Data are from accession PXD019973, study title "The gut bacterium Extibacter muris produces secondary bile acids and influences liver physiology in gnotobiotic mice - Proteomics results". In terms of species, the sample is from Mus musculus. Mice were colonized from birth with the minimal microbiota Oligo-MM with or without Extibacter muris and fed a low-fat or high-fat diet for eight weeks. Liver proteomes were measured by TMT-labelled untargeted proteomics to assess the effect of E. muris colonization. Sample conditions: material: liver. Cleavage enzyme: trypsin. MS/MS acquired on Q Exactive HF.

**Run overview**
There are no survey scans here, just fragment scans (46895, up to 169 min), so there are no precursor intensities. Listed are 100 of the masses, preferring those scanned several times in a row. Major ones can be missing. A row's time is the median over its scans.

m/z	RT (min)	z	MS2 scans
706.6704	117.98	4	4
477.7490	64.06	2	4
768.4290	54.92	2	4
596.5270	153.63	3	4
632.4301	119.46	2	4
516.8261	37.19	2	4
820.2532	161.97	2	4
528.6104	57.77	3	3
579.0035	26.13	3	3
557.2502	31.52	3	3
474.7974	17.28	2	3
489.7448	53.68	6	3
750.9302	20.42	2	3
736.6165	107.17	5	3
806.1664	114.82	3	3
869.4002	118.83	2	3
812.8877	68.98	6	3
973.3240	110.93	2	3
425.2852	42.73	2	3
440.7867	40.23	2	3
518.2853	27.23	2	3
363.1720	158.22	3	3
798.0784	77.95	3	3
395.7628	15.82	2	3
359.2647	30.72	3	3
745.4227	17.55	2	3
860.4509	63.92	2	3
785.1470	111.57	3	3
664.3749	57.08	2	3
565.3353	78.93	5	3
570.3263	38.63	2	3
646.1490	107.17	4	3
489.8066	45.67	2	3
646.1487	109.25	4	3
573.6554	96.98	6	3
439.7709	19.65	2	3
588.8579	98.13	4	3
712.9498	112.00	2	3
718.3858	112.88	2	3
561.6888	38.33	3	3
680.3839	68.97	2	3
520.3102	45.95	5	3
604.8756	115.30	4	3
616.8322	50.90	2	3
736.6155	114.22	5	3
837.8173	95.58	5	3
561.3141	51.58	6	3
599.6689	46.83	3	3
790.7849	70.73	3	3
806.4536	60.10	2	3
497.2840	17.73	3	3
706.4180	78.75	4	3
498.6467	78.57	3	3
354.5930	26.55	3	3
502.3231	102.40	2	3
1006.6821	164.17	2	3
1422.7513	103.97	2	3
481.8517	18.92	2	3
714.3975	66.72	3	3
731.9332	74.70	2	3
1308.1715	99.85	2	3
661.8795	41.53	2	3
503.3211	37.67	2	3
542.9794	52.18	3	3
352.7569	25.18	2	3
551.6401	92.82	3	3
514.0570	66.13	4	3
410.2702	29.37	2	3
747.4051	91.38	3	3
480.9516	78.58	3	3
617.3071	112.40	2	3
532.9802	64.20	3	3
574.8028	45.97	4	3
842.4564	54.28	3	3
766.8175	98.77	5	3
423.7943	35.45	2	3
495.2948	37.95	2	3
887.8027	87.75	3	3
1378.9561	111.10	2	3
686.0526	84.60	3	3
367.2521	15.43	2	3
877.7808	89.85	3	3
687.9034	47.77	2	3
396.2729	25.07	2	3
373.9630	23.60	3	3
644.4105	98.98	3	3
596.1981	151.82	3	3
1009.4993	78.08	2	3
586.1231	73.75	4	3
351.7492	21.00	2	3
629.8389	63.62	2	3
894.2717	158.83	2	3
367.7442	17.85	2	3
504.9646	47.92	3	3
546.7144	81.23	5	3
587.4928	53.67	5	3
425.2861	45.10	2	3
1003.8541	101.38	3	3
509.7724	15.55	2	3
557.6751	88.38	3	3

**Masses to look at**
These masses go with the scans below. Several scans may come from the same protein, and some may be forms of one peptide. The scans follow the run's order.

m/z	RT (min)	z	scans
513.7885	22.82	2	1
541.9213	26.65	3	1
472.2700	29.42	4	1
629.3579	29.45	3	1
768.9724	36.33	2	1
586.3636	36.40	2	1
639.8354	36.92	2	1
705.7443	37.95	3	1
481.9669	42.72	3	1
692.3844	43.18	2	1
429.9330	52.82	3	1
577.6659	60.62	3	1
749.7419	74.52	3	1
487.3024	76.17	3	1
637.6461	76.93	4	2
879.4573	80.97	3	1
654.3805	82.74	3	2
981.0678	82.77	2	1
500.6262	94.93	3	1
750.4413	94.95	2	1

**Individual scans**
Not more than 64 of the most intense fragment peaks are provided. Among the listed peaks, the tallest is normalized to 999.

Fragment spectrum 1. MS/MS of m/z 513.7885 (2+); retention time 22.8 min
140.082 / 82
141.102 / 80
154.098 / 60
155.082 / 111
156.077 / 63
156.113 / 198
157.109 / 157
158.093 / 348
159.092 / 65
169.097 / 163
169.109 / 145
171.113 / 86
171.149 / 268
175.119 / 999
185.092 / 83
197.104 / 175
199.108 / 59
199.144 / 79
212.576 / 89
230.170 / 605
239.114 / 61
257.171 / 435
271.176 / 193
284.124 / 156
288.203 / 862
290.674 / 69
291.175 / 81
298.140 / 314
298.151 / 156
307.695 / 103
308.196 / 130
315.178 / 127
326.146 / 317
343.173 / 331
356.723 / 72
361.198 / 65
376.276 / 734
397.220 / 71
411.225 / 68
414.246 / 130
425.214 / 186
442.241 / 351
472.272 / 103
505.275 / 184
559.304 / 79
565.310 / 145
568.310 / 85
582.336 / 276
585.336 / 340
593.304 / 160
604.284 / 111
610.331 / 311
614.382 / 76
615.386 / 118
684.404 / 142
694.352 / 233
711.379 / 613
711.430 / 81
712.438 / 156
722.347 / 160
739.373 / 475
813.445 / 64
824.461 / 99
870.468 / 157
Peaks accounted for: 175.119 = y1, 288.203 = y2, 585.336 = y5, 684.404 = y6, 813.445 = y7, 870.468 = y8, 343.173 = b3, 442.241 = b4, 610.331 = b6, 739.373 = b7, 157.109 = y1-H2O, 158.093 = y1-NH3, 271.176 = y2-NH3, 568.310 = y5-NH3, 197.104 = b2-NH3, 326.146 = b3-NH3, 425.214 = b4-NH3, 593.304 = b6-NH3, 722.347 = b7-NH3, 315.178 = a3, 414.246 = a4, 582.336 = a6, 711.379 = a7, 505.275 = precursor-NH3²⁺, 141.102 = internal PA-CO, 169.097 = internal PA, 298.140 = internal PAE, 411.225 = internal PAEL
Proposed peptides: {"RGEVPAELR": 0.99}
Protein: NSFL1 cofactor p47 (Nsfl1c, Q9CZ44)

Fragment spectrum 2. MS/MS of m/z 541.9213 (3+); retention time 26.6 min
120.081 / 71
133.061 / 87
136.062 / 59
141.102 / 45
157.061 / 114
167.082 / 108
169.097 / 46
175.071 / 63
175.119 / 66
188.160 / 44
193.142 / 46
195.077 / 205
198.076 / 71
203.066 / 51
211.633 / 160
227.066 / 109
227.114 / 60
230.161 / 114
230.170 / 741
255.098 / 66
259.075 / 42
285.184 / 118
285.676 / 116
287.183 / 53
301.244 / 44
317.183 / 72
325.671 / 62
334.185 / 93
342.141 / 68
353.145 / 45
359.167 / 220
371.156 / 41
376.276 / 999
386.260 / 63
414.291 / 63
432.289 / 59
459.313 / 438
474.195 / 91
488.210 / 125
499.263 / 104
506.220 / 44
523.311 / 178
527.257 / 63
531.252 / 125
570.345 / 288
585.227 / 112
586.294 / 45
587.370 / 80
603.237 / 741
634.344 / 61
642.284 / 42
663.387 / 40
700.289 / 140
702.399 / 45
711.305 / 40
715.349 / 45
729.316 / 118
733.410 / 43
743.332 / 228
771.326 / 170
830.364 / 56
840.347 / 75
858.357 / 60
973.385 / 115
Peaks accounted for: 376.276 = y1, 523.311 = y2, 488.210 = b4, 603.237 = b5, 700.289 = b6, 771.326 = b7, 858.357 = b8, 973.385 = b9, 459.313 = y2-CH4SO, 587.370 = y3-CH4SO, 634.344 = y3-NH3, 702.399 = y4-CH4SO, 227.066 = b2-H2O, 585.227 = b5-H2O, 840.347 = b8-H2O, 743.332 = a7, 830.364 = a8, 359.167 = internal DSR, 371.156 = internal DPAS, 474.195 = internal DSRD, 230.170 = tag ion
Proposed peptides: {"(+42.01)-SDSRDPASDQM(+15.99)K(+229.16)": 0.99}
Protein: Catalase (Cat, P24270)

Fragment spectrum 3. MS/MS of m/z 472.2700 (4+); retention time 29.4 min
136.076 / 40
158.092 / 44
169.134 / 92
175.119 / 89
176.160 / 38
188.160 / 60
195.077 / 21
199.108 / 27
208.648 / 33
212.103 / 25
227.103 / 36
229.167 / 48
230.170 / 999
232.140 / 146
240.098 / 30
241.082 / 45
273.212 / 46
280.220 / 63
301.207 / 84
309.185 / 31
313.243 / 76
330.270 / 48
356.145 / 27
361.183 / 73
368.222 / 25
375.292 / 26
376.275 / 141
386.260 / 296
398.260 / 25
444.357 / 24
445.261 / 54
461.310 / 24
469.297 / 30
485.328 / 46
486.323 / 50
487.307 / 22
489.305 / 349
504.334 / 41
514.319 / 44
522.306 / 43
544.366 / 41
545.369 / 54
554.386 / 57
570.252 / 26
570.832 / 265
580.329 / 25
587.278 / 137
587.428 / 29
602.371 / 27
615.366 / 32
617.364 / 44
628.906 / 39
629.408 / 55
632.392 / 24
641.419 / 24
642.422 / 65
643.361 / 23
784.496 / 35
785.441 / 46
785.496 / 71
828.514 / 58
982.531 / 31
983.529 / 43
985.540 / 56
Peaks accounted for: 175.119 = y1, 232.140 = y2, 361.183 = y3, 587.278 = y5, 522.306 = y7²⁺, 570.832 = y8²⁺, 489.305 = b2, 617.364 = b3, 309.185 = b3²⁺, 158.092 = y1-NH3, 570.252 = y5-NH3, 461.310 = a2, 356.145 = internal PEE, 554.386 = internal PVK(+229.16), 615.366 = internal K(+229.16)QE, 230.170 = tag ion
Proposed peptides: {"MK(+229.16)QEPVK(+229.16)PEEGR": 0.99}
Protein: Transforming protein RhoA (Rhoa, Q9QUI0)

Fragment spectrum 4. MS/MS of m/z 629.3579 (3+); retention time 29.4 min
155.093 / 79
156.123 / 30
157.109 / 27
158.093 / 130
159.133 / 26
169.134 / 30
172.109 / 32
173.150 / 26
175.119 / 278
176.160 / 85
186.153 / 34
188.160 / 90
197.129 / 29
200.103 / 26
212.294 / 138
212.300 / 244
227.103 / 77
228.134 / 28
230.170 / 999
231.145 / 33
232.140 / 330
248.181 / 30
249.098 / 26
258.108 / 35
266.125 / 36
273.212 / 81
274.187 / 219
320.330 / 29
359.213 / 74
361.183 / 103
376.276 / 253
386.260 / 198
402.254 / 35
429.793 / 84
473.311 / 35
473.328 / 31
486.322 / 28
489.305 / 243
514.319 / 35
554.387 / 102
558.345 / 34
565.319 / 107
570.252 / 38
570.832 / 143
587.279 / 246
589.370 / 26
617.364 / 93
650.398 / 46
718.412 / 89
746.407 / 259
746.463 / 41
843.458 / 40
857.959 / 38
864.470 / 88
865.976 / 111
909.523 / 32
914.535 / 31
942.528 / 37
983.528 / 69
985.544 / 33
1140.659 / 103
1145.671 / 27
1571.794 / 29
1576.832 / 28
Same neutral mass as scan 3, in a different charge state and at about the same time. Shared peaks include that scan's b2, b3, y1, y2, y3, y5 and y8²⁺.
Peaks accounted for: 175.119 = y1, 232.140 = y2, 361.183 = y3, 587.279 = y5, 1140.659 = y8, 570.832 = y8²⁺, 489.305 = b2, 617.364 = b3, 746.407 = b4, 843.458 = b5, 942.528 = b6, 650.398 = b7²⁺, 157.109 = y1-H2O, 158.093 = y1-NH3, 570.252 = y5-NH3, 589.370 = a3, 718.412 = a4, 914.535 = a6, 554.387 = internal PVK(+229.16), 909.523 = internal PVK(+229.16)PEE, 230.170 = tag ion
Proposed peptides: {"MK(+229.16)QEPVK(+229.16)PEEGR": 0.99}
Protein: Transforming protein RhoA (Rhoa, Q9QUI0)

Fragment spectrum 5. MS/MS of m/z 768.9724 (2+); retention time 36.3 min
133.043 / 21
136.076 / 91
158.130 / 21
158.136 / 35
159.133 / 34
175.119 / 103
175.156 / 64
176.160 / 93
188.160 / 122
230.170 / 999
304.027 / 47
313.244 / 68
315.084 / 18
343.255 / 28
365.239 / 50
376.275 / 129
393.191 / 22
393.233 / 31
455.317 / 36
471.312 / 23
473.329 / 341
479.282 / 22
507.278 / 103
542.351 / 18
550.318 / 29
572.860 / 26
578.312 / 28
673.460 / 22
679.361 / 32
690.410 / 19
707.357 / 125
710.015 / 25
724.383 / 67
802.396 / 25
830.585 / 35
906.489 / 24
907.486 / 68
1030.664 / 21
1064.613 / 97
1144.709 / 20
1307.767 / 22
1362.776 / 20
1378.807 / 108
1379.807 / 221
Peaks accounted for: 376.275 = y1, 473.329 = y2, 830.585 = y3, 1030.664 = y5, 1144.709 = y6, 572.860 = y6²⁺, 393.233 = b1, 507.278 = b2, 578.312 = b3, 707.357 = b4, 1064.613 = b5, 455.317 = y2-H2O, 471.312 = y4-H2O²⁺, 365.239 = a1, 479.282 = a2, 550.318 = a3, 679.361 = a4, 136.076 = immonium Y, 230.170 = tag ion
Proposed peptides: {"(+229.16)-YNAEK(+229.16)PK(+229.16)": 0.99}
Protein: Catalase (Cat, P24270)

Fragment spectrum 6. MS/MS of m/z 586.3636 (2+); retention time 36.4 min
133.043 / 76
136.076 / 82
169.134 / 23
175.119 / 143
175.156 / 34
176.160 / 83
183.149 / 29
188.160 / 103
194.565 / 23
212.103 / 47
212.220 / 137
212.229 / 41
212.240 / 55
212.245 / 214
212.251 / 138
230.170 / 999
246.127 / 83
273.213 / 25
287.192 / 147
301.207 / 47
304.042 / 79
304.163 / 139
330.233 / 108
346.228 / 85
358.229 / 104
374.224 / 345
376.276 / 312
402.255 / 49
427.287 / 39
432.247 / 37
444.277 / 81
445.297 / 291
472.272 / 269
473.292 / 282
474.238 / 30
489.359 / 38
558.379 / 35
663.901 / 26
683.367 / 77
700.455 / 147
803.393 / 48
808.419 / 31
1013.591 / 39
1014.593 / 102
Peaks accounted for: 376.276 = y1, 489.359 = y2, 700.455 = y4, 287.192 = b1, 358.229 = b2, 472.272 = b3, 683.367 = b5, 330.233 = a2, 444.277 = a3, 230.170 = tag ion
Proposed peptides: {"(+229.16)-GANPNLK(+229.16)": 0.55}
Protein: Cyclin-dependent kinase 4 inhibitor C (Cdkn2c, Q60772), if the peptide is right

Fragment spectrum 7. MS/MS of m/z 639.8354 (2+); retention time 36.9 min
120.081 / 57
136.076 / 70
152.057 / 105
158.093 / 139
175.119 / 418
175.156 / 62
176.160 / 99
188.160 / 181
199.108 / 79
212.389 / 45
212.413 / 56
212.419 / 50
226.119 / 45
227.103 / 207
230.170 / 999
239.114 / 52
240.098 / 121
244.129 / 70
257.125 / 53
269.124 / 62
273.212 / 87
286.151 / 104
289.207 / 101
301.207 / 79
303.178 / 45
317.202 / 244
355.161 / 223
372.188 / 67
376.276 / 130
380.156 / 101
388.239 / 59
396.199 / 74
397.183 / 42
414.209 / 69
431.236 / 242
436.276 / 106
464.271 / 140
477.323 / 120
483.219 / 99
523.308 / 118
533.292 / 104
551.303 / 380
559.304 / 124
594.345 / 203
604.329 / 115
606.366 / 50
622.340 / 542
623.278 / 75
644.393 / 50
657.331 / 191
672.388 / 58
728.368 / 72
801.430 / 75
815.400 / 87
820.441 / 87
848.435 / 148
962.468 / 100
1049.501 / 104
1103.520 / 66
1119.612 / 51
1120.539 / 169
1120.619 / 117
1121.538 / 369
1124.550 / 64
Peaks accounted for: 175.119 = y1, 303.178 = y2, 431.236 = y3, 657.331 = y5, 728.368 = y6, 815.400 = y7, 962.468 = y8, 317.202 = b1, 464.271 = b2, 551.303 = b3, 622.340 = b4, 848.435 = b6, 158.093 = y1-NH3, 286.151 = y2-NH3, 414.209 = y3-NH3, 533.292 = b3-H2O, 604.329 = b4-H2O, 289.207 = a1, 436.276 = a2, 523.308 = a3, 594.345 = a4, 820.441 = a6, 199.108 = internal PE-CO, 227.103 = internal PE, 257.125 = internal QQ, 355.161 = internal PEQ, 483.219 = internal PEQQ, 120.081 = immonium F, 230.170 = tag ion
Proposed peptides: {"(+229.16)-SFSAPEQQR": 0.99}
Protein: Catalase (Cat, P24270)

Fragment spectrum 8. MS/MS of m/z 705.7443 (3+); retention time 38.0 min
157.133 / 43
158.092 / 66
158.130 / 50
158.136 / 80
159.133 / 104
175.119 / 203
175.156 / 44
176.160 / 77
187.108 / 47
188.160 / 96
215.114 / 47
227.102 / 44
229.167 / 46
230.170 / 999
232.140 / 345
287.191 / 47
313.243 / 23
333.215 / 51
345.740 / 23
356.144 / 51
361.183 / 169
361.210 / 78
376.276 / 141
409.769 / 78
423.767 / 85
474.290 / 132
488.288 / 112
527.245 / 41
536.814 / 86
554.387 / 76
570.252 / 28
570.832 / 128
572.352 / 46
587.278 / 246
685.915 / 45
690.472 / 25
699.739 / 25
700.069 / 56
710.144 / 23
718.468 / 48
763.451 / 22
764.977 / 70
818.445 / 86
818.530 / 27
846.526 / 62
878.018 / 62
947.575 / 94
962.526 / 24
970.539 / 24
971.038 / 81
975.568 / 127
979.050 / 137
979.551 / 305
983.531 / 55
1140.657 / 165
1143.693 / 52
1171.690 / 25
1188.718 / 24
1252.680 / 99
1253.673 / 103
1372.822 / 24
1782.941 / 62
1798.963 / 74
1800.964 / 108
Against scan 4, this peptide measures about 229.16 Da heavier. Shared peaks include that scan's y1, y2, y3, y5, y8 and y8²⁺. Moved by the same mass, divided by the ion's charge: scan 4's b2 to 718.468, b3 to 846.526, b4 to 975.568, b6 to 1171.690, b7²⁺ to 764.977.
Peaks accounted for: 175.119 = y1, 232.140 = y2, 361.183 = y3, 587.278 = y5, 1140.657 = y8, 570.832 = y8²⁺, 361.210 = b1, 718.468 = b2, 846.526 = b3, 423.767 = b3²⁺, 975.568 = b4, 488.288 = b4²⁺, 536.814 = b5²⁺, 1171.690 = b6, 764.977 = b7²⁺, 878.018 = b9²⁺, 158.092 = y1-NH3, 215.114 = y2-NH3, 570.252 = y5-NH3, 1252.680 = y9-NH3, 333.215 = a1, 690.472 = a2, 818.530 = a3, 947.575 = a4, 1143.693 = a6, 699.739 = precursor-H2O³⁺, 700.069 = precursor-NH3³⁺, 227.102 = internal EP, 356.144 = internal PEE, 554.387 = internal PVK(+229.16), 230.170 = tag ion, 1253.673 = y9-NH3 M+1
Proposed peptides: {"(+229.16)-MK(+229.16)QEPVK(+229.16)PEEGR": 0.99}
Protein: Transforming protein RhoA (Rhoa, Q9QUI0)

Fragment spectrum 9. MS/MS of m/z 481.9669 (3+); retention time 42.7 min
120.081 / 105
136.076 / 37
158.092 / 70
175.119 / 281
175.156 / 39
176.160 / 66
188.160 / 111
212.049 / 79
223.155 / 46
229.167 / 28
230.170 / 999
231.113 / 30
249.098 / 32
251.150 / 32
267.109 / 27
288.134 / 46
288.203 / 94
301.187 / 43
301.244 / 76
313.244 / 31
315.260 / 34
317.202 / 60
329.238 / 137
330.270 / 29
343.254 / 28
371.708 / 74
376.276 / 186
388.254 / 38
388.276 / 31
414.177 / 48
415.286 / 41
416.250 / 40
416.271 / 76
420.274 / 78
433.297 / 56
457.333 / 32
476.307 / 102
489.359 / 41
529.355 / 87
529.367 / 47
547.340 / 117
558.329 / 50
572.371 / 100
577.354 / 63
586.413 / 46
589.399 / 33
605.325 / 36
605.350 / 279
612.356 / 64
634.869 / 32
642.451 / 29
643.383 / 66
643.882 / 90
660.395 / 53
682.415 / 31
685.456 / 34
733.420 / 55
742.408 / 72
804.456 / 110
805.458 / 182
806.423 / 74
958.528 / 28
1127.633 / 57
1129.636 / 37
Peaks accounted for: 175.119 = y1, 589.399 = y3, 420.274 = y5²⁺, 558.329 = y7²⁺, 329.238 = b1, 476.307 = b2, 605.350 = b3, 742.408 = b4, 371.708 = b4²⁺, 158.092 = y1-NH3, 572.371 = y3-NH3, 685.456 = y4-NH3, 301.244 = a1, 577.354 = a3, 414.177 = internal FEH, 120.081 = immonium F, 230.170 = tag ion
Proposed peptides: {"(+229.16)-VFEHIGK(+229.16)R": 0.99}
Protein: Catalase (Cat, P24270)

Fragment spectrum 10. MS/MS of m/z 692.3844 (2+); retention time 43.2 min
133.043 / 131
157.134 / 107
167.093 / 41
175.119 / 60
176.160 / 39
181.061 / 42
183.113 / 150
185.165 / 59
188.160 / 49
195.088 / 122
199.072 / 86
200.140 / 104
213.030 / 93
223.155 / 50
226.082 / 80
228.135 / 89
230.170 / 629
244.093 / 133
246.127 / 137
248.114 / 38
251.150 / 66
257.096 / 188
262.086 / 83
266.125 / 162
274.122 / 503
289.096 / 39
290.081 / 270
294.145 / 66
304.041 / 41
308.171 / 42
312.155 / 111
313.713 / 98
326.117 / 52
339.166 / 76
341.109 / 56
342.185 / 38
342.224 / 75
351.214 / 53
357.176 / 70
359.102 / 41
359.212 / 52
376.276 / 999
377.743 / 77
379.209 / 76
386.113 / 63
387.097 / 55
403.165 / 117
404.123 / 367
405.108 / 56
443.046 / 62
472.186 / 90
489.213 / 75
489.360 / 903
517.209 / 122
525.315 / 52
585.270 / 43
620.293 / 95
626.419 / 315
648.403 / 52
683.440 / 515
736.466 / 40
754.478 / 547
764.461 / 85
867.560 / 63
Peaks accounted for: 376.276 = y1, 489.360 = y2, 626.419 = y3, 683.440 = y4, 754.478 = y5, 377.743 = y5²⁺, 867.560 = y6, 274.122 = b2, 403.165 = b3, 517.209 = b4, 246.127 = a2, 489.213 = a4, 167.093 = internal GH-CO, 195.088 = internal GH, 200.140 = internal NI-CO, 223.155 = internal HL-CO, 226.082 = internal EN-H2O, 228.135 = internal NI, 244.093 = internal EN, 251.150 = internal HL, 262.086 = internal C(+57.02)E-CO, 266.125 = internal AGH, 290.081 = internal C(+57.02)E, 308.171 = internal GHL, 339.166 = internal ENI-H2O, 357.176 = internal ENI, 379.209 = internal IAGH, 386.113 = internal C(+57.02)EN-H2O, 404.123 = internal C(+57.02)EN, 133.043 = immonium C(cam), 230.170 = tag ion
Proposed peptides: {"LC(+57.02)ENIAGHLK(+229.16)": 0.99}
Protein: Catalase (Cat, P24270)

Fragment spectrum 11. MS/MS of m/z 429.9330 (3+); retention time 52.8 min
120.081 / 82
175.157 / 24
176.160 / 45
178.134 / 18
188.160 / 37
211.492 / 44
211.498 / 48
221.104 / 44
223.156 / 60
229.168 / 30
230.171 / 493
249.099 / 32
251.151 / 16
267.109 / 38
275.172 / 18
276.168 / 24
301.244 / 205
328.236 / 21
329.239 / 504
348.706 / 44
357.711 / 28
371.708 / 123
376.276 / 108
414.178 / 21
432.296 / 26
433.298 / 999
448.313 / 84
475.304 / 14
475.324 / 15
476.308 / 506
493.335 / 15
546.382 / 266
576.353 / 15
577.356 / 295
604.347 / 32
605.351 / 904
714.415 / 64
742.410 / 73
Relative to scan 9, the neutral mass is about 156.10 Da lighter. Recurring here: scan 9's b1, b2, b3, b4 and b4²⁺. Shifted by that mass: that scan's y3 to 433.298 (y2 here).
Peaks accounted for: 376.276 = y1, 433.298 = y2, 546.382 = y3, 329.239 = b1, 476.308 = b2, 605.351 = b3, 742.410 = b4, 371.708 = b4²⁺, 301.244 = a1, 448.313 = a2, 577.356 = a3, 714.415 = a4, 223.156 = internal HI-CO, 249.099 = internal EH-H2O, 251.151 = internal HI, 267.109 = internal EH, 414.178 = internal FEH, 120.081 = immonium F, 230.171 = tag ion
Proposed peptides: {"(+229.16)-VFEHIGK(+229.16)": 0.99}
Protein: Catalase (Cat, P24270)

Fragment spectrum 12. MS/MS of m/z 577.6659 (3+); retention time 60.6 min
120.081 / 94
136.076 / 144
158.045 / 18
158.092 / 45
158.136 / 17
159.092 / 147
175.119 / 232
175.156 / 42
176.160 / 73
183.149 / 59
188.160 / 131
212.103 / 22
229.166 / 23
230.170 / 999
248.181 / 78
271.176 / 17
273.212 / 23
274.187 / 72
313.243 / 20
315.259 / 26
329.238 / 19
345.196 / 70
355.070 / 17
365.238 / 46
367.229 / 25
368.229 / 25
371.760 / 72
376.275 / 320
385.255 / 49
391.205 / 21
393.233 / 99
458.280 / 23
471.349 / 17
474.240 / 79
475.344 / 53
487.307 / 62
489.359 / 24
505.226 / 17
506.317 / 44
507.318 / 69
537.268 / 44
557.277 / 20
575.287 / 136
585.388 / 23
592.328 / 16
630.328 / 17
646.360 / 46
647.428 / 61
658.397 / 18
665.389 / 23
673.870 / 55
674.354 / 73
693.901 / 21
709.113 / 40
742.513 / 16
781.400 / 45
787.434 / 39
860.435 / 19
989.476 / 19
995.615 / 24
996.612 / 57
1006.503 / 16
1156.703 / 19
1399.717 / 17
Peaks accounted for: 175.119 = y1, 385.255 = y3, 742.513 = y4, 371.760 = y4²⁺, 1156.703 = y7, 693.901 = y9²⁺, 345.196 = b1, 474.240 = b2, 575.287 = b3, 674.354 = b4, 860.435 = b5, 989.476 = b6, 673.870 = b7²⁺, 158.092 = y1-NH3, 271.176 = y2-NH3, 368.229 = y3-NH3, 557.277 = b3-H2O, 646.360 = a4, 159.092 = immonium W, 230.170 = tag ion
Proposed peptides: {"(+229.16)-DETVWEK(+229.16)PLR": 0.99}
Protein: Cytochrome P450 2D26 (Cyp2d26, Q8CIM7) (or a close relative)

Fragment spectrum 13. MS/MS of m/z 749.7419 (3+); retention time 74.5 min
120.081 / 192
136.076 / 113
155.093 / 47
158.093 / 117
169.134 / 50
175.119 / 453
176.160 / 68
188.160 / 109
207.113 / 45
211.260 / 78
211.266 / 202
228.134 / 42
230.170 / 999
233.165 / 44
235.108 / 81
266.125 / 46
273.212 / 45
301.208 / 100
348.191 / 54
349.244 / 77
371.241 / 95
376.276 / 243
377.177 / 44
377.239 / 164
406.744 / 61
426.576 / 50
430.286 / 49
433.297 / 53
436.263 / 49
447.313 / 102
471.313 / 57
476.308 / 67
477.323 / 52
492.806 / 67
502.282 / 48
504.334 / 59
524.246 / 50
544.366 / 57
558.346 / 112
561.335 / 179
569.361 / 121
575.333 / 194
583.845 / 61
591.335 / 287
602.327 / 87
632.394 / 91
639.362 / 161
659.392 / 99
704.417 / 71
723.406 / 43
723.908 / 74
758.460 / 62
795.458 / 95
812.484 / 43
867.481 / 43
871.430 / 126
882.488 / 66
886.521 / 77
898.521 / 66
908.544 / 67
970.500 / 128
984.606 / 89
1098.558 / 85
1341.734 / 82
Peaks accounted for: 175.119 = y1, 377.177 = y3, 524.246 = y4, 871.430 = y7, 970.500 = y8, 1098.558 = y9, 430.286 = b2, 812.484 = b5, 406.744 = b5²⁺, 575.333 = b8²⁺, 639.362 = b9²⁺, 158.093 = y1-NH3, 569.361 = b3-NH3, 795.458 = b5-NH3, 882.488 = b6-NH3, 723.406 = b11-H2O²⁺, 348.191 = internal SFL, 120.081 = immonium F, 230.170 = tag ion, 723.908 = b11-H2O²⁺ M+1
Proposed peptides: {"(+229.16)-SLRPESLHQVSFLFSDR": 0.99}
Protein: Catalase (Cat, P24270)

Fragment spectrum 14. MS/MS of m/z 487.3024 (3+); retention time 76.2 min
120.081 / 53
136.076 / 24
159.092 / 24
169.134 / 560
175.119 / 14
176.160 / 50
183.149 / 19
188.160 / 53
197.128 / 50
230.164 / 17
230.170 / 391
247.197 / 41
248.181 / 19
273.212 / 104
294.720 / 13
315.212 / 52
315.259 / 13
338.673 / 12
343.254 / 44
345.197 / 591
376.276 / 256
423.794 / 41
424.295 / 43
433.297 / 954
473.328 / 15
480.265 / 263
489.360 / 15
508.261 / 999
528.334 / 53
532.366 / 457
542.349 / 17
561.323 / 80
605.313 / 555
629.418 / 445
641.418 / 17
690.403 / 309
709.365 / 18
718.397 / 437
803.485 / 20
Peaks accounted for: 376.276 = y1, 433.297 = y2, 532.366 = y3, 629.418 = y4, 315.212 = y4²⁺, 345.197 = b1, 508.261 = b2, 605.313 = b3, 718.397 = b4, 480.265 = a2, 690.403 = a4, 169.134 = internal PV-CO, 197.128 = internal PV, 136.076 = immonium Y, 230.170 = tag ion
Proposed peptides: {"(+229.16)-DYPLIPVGK(+229.16)": 0.99}
Protein: Catalase (Cat, P24270)

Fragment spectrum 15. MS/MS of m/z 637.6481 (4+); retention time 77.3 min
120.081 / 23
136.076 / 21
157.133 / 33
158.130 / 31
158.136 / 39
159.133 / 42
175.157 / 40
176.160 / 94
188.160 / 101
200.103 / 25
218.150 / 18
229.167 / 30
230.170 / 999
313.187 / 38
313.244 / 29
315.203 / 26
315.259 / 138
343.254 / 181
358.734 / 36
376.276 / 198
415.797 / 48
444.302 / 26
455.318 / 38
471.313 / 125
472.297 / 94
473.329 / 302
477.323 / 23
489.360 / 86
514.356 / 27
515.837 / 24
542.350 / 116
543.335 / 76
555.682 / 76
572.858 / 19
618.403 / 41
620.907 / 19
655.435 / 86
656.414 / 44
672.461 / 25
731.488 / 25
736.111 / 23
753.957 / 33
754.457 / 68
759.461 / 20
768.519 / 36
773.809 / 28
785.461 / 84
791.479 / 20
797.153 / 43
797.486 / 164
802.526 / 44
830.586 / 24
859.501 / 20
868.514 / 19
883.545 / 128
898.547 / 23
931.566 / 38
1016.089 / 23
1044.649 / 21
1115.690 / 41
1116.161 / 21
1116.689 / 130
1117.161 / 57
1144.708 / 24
Compared with scan 5, this peptide measures about 1010.63 Da heavier. The peaks in common include scan 5's y1, y2, y3, y6 and y6²⁺.
Peaks accounted for: 376.276 = y1, 473.329 = y2, 830.586 = y3, 415.797 = y3²⁺, 515.837 = y5²⁺, 1144.708 = y6, 572.858 = y6²⁺, 555.682 = y8³⁺, 343.254 = b1, 471.313 = b2, 542.350 = b3, 655.435 = b4, 768.519 = b5, 883.545 = b6, 620.907 = b7²⁺, 759.461 = b9²⁺, 859.501 = b11²⁺, 455.318 = y2-H2O, 315.259 = a1, 514.356 = a3, 313.187 = internal QAL, 136.076 = immonium Y, 230.170 = tag ion
Proposed peptides: {"(+229.16)-IQALLDK(+229.16)YNAEK(+229.16)PK(+229.16)": 0.99}
Protein: Catalase (Cat, P24270)

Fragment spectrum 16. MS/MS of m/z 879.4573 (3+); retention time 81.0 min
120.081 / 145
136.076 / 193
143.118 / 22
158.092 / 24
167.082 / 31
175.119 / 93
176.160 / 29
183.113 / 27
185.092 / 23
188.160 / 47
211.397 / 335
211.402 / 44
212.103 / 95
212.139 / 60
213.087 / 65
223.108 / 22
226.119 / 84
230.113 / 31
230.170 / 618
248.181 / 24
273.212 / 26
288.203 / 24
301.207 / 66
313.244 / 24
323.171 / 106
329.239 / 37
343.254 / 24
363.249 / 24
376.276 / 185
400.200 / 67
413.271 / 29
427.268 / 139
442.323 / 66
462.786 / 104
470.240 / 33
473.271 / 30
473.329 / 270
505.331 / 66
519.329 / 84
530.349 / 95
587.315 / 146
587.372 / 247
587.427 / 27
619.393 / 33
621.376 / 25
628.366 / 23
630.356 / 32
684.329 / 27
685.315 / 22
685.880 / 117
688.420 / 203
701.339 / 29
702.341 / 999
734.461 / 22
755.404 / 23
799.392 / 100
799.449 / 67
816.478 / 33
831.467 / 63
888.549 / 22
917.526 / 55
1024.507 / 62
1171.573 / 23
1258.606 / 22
Peaks accounted for: 376.276 = y1, 473.329 = y2, 530.349 = y3, 587.372 = y4, 688.420 = y5, 816.478 = y6, 917.526 = y7, 473.271 = b2, 587.315 = b3, 702.341 = b4, 799.392 = b5, 1024.507 = b7, 1171.573 = b8, 1258.606 = b9, 799.449 = y6-NH3, 684.329 = b4-H2O, 685.315 = b4-NH3, 185.092 = internal DP-CO, 212.103 = internal GGP, 213.087 = internal DP, 226.119 = internal PQ, 230.113 = internal QT, 323.171 = internal PPQ, 470.240 = internal PPQF, 120.081 = immonium F, 136.076 = immonium Y, 230.170 = tag ion
Proposed peptides: {"(+229.16)-GWNDPPQFSYGLQTQTGGPK(+229.16)": 0.99}
Protein: Steroid receptor RNA activator 1 (Sra1, Q80VJ2)

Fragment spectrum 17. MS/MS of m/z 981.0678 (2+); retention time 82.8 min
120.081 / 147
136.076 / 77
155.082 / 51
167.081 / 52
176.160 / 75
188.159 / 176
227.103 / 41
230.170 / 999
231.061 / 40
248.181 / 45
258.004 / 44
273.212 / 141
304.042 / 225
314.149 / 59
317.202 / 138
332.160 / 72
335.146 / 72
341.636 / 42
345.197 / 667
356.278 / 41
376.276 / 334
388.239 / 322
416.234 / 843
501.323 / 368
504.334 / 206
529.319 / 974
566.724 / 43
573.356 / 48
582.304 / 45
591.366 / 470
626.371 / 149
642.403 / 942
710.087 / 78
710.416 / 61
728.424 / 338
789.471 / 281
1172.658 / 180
Peaks accounted for: 376.276 = y1, 504.334 = y2, 591.366 = y3, 728.424 = y4, 1172.658 = y8, 345.197 = b1, 416.234 = b2, 529.319 = b3, 642.403 = b4, 789.471 = b5, 573.356 = y3-H2O, 710.416 = y4-H2O, 317.202 = a1, 388.239 = a2, 501.323 = a3, 314.149 = internal FPS-H2O, 332.160 = internal FPS, 582.304 = internal PSFIH, 120.081 = immonium F, 230.170 = tag ion
Proposed peptides: {"(+229.16)-DAILFPSFIHSQK(+229.16)": 0.50, "(+229.16)-DALLFPSFIHSQK(+229.16)": 0.50}
Protein: Catalase (Cat, P24270)

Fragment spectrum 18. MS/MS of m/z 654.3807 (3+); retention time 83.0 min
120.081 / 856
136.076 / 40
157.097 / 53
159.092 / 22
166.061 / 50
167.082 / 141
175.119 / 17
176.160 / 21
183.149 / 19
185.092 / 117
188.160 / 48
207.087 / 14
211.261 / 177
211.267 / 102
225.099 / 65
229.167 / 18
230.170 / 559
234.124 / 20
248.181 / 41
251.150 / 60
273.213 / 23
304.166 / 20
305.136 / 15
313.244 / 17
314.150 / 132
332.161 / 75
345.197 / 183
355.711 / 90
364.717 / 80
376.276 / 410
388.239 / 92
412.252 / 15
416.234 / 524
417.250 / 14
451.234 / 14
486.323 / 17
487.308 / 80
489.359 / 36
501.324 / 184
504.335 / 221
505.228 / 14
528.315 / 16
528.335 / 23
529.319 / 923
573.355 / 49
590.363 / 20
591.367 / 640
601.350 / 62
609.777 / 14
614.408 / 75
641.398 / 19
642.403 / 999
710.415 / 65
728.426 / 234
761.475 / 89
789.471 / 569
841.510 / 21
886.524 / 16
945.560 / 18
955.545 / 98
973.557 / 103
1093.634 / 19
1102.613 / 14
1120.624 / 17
Peaks accounted for: 376.276 = y1, 504.335 = y2, 591.367 = y3, 728.426 = y4, 364.717 = y4²⁺, 841.510 = y5, 345.197 = b1, 416.234 = b2, 529.319 = b3, 642.403 = b4, 789.471 = b5, 886.524 = b6, 973.557 = b7, 1120.624 = b8, 486.323 = y2-H2O, 487.308 = y2-NH3, 573.355 = y3-H2O, 710.415 = y4-H2O, 355.711 = y4-H2O²⁺, 412.252 = y5-H2O²⁺, 955.545 = b7-H2O, 1102.613 = b8-H2O, 388.239 = a2, 501.324 = a3, 614.408 = a4, 761.475 = a5, 945.560 = a7, 157.097 = internal PS-CO, 167.082 = internal PS-H2O, 185.092 = internal PS, 207.087 = internal HS-H2O, 225.099 = internal HS, 251.150 = internal IH, 314.150 = internal FPS-H2O, 332.161 = internal FPS, 120.081 = immonium F, 230.170 = tag ion
Proposed peptides: {"(+229.16)-DAILFPSFIHSQK(+229.16)": 0.50, "(+229.16)-DALLFPSFIHSQK(+229.16)": 0.50}
Protein: Catalase (Cat, P24270)

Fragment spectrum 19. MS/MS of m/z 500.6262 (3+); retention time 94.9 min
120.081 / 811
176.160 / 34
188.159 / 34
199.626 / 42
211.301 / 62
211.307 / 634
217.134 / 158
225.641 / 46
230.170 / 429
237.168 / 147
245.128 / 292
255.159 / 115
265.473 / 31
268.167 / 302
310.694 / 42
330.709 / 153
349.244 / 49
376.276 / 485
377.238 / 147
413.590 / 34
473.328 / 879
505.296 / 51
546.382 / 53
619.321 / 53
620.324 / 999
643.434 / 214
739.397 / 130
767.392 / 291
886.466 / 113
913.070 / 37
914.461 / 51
Peaks accounted for: 376.276 = y1, 473.328 = y2, 237.168 = y2²⁺, 377.238 = b1, 505.296 = b2, 620.324 = b3, 767.392 = b4, 914.461 = b5, 349.244 = a1, 739.397 = a4, 886.466 = a5, 120.081 = immonium F, 230.170 = tag ion
Proposed peptides: {"(+229.16)-FQDFFIPK(+229.16)": 0.99}
Protein: Cytochrome P450 2D26 (Cyp2d26, Q8CIM7)

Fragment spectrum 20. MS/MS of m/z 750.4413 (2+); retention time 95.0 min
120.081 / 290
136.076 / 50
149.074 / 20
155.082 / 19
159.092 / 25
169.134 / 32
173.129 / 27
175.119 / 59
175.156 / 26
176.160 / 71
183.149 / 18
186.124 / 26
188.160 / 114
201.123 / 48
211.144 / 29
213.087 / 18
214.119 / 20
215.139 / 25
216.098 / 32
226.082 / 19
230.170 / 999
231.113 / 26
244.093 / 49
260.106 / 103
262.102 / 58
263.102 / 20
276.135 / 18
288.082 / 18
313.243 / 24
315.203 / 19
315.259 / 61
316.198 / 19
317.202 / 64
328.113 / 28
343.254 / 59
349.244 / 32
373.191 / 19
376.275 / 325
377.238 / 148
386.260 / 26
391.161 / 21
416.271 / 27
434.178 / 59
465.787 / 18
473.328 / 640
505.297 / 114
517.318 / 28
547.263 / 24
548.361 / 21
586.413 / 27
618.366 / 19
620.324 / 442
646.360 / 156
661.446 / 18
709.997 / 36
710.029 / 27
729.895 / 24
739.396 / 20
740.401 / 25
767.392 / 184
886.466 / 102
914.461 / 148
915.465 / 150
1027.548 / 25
Same neutral mass as scan 19, at another charge and at about the same time. Recurring here: that scan's b1, b2, b3, b4, b5, y1 and y2.
Peaks accounted for: 376.275 = y1, 473.328 = y2, 586.413 = y3, 377.238 = b1, 505.297 = b2, 620.324 = b3, 767.392 = b4, 914.461 = b5, 1027.548 = b6, 349.244 = a1, 739.396 = a4, 886.466 = a5, 183.149 = internal IP-CO, 211.144 = internal IP, 216.098 = internal QD-CO, 244.093 = internal QD, 263.102 = internal DF, 391.161 = internal QDF, 120.081 = immonium F, 230.170 = tag ion, 915.465 = b5 M+1
Proposed peptides: {"(+229.16)-FQDFFIPK(+229.16)": 0.90}
Protein: Cytochrome P450 2D26 (Cyp2d26, Q8CIM7)

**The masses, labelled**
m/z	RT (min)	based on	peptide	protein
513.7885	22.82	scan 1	RGEVPAELR	Nsfl1c
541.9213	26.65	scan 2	(+42.01)-SDSRDPASDQM(+15.99)K(+229.16)	Cat
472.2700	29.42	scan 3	MK(+229.16)QEPVK(+229.16)PEEGR	Rhoa
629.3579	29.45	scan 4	MK(+229.16)QEPVK(+229.16)PEEGR	Rhoa
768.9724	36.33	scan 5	(+229.16)-YNAEK(+229.16)PK(+229.16)	Cat
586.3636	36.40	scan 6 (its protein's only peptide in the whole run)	(+229.16)-GANPNLK(+229.16) (uncertain)	Cdkn2c, if the peptide is right (rests on one peptide)
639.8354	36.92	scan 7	(+229.16)-SFSAPEQQR	Cat
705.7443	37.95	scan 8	(+229.16)-MK(+229.16)QEPVK(+229.16)PEEGR	Rhoa
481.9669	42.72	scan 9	(+229.16)-VFEHIGK(+229.16)R	Cat
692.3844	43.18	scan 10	LC(+57.02)ENIAGHLK(+229.16)	Cat
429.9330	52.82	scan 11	(+229.16)-VFEHIGK(+229.16)	Cat
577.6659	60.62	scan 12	(+229.16)-DETVWEK(+229.16)PLR	Cyp2d26 (or a close relative)
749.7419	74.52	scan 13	(+229.16)-SLRPESLHQVSFLFSDR	Cat
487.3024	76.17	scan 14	(+229.16)-DYPLIPVGK(+229.16)	Cat
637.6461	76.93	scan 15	(+229.16)-IQALLDK(+229.16)YNAEK(+229.16)PK(+229.16)	Cat
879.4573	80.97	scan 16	(+229.16)-GWNDPPQFSYGLQTQTGGPK(+229.16)	Sra1
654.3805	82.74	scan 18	(+229.16)-DAILFPSFIHSQK(+229.16) (I or L uncertain)	Cat
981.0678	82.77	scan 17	(+229.16)-DAILFPSFIHSQK(+229.16) (I or L uncertain)	Cat
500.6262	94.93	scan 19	(+229.16)-FQDFFIPK(+229.16)	Cyp2d26
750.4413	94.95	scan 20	(+229.16)-FQDFFIPK(+229.16)	Cyp2d26

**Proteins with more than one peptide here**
- Scans 2, 5, 7, 9, 10, 11, 13, 14, 15, 17 and 18: 10 peptides of Catalase (Cat, P24270). These scans cover residues 2-13, 99-106, 157-169, 187-203, 307-315, 408-416, 459-468 and 493-506 of its 527 residues.
- Scans 12, 19 and 20: 2 peptides of Cytochrome P450 2D26 (Cyp2d26, Q8CIM7). These scans cover residues 387-394 and 408-417 of its 500 residues. 1 of the peptides could also come from a close relative.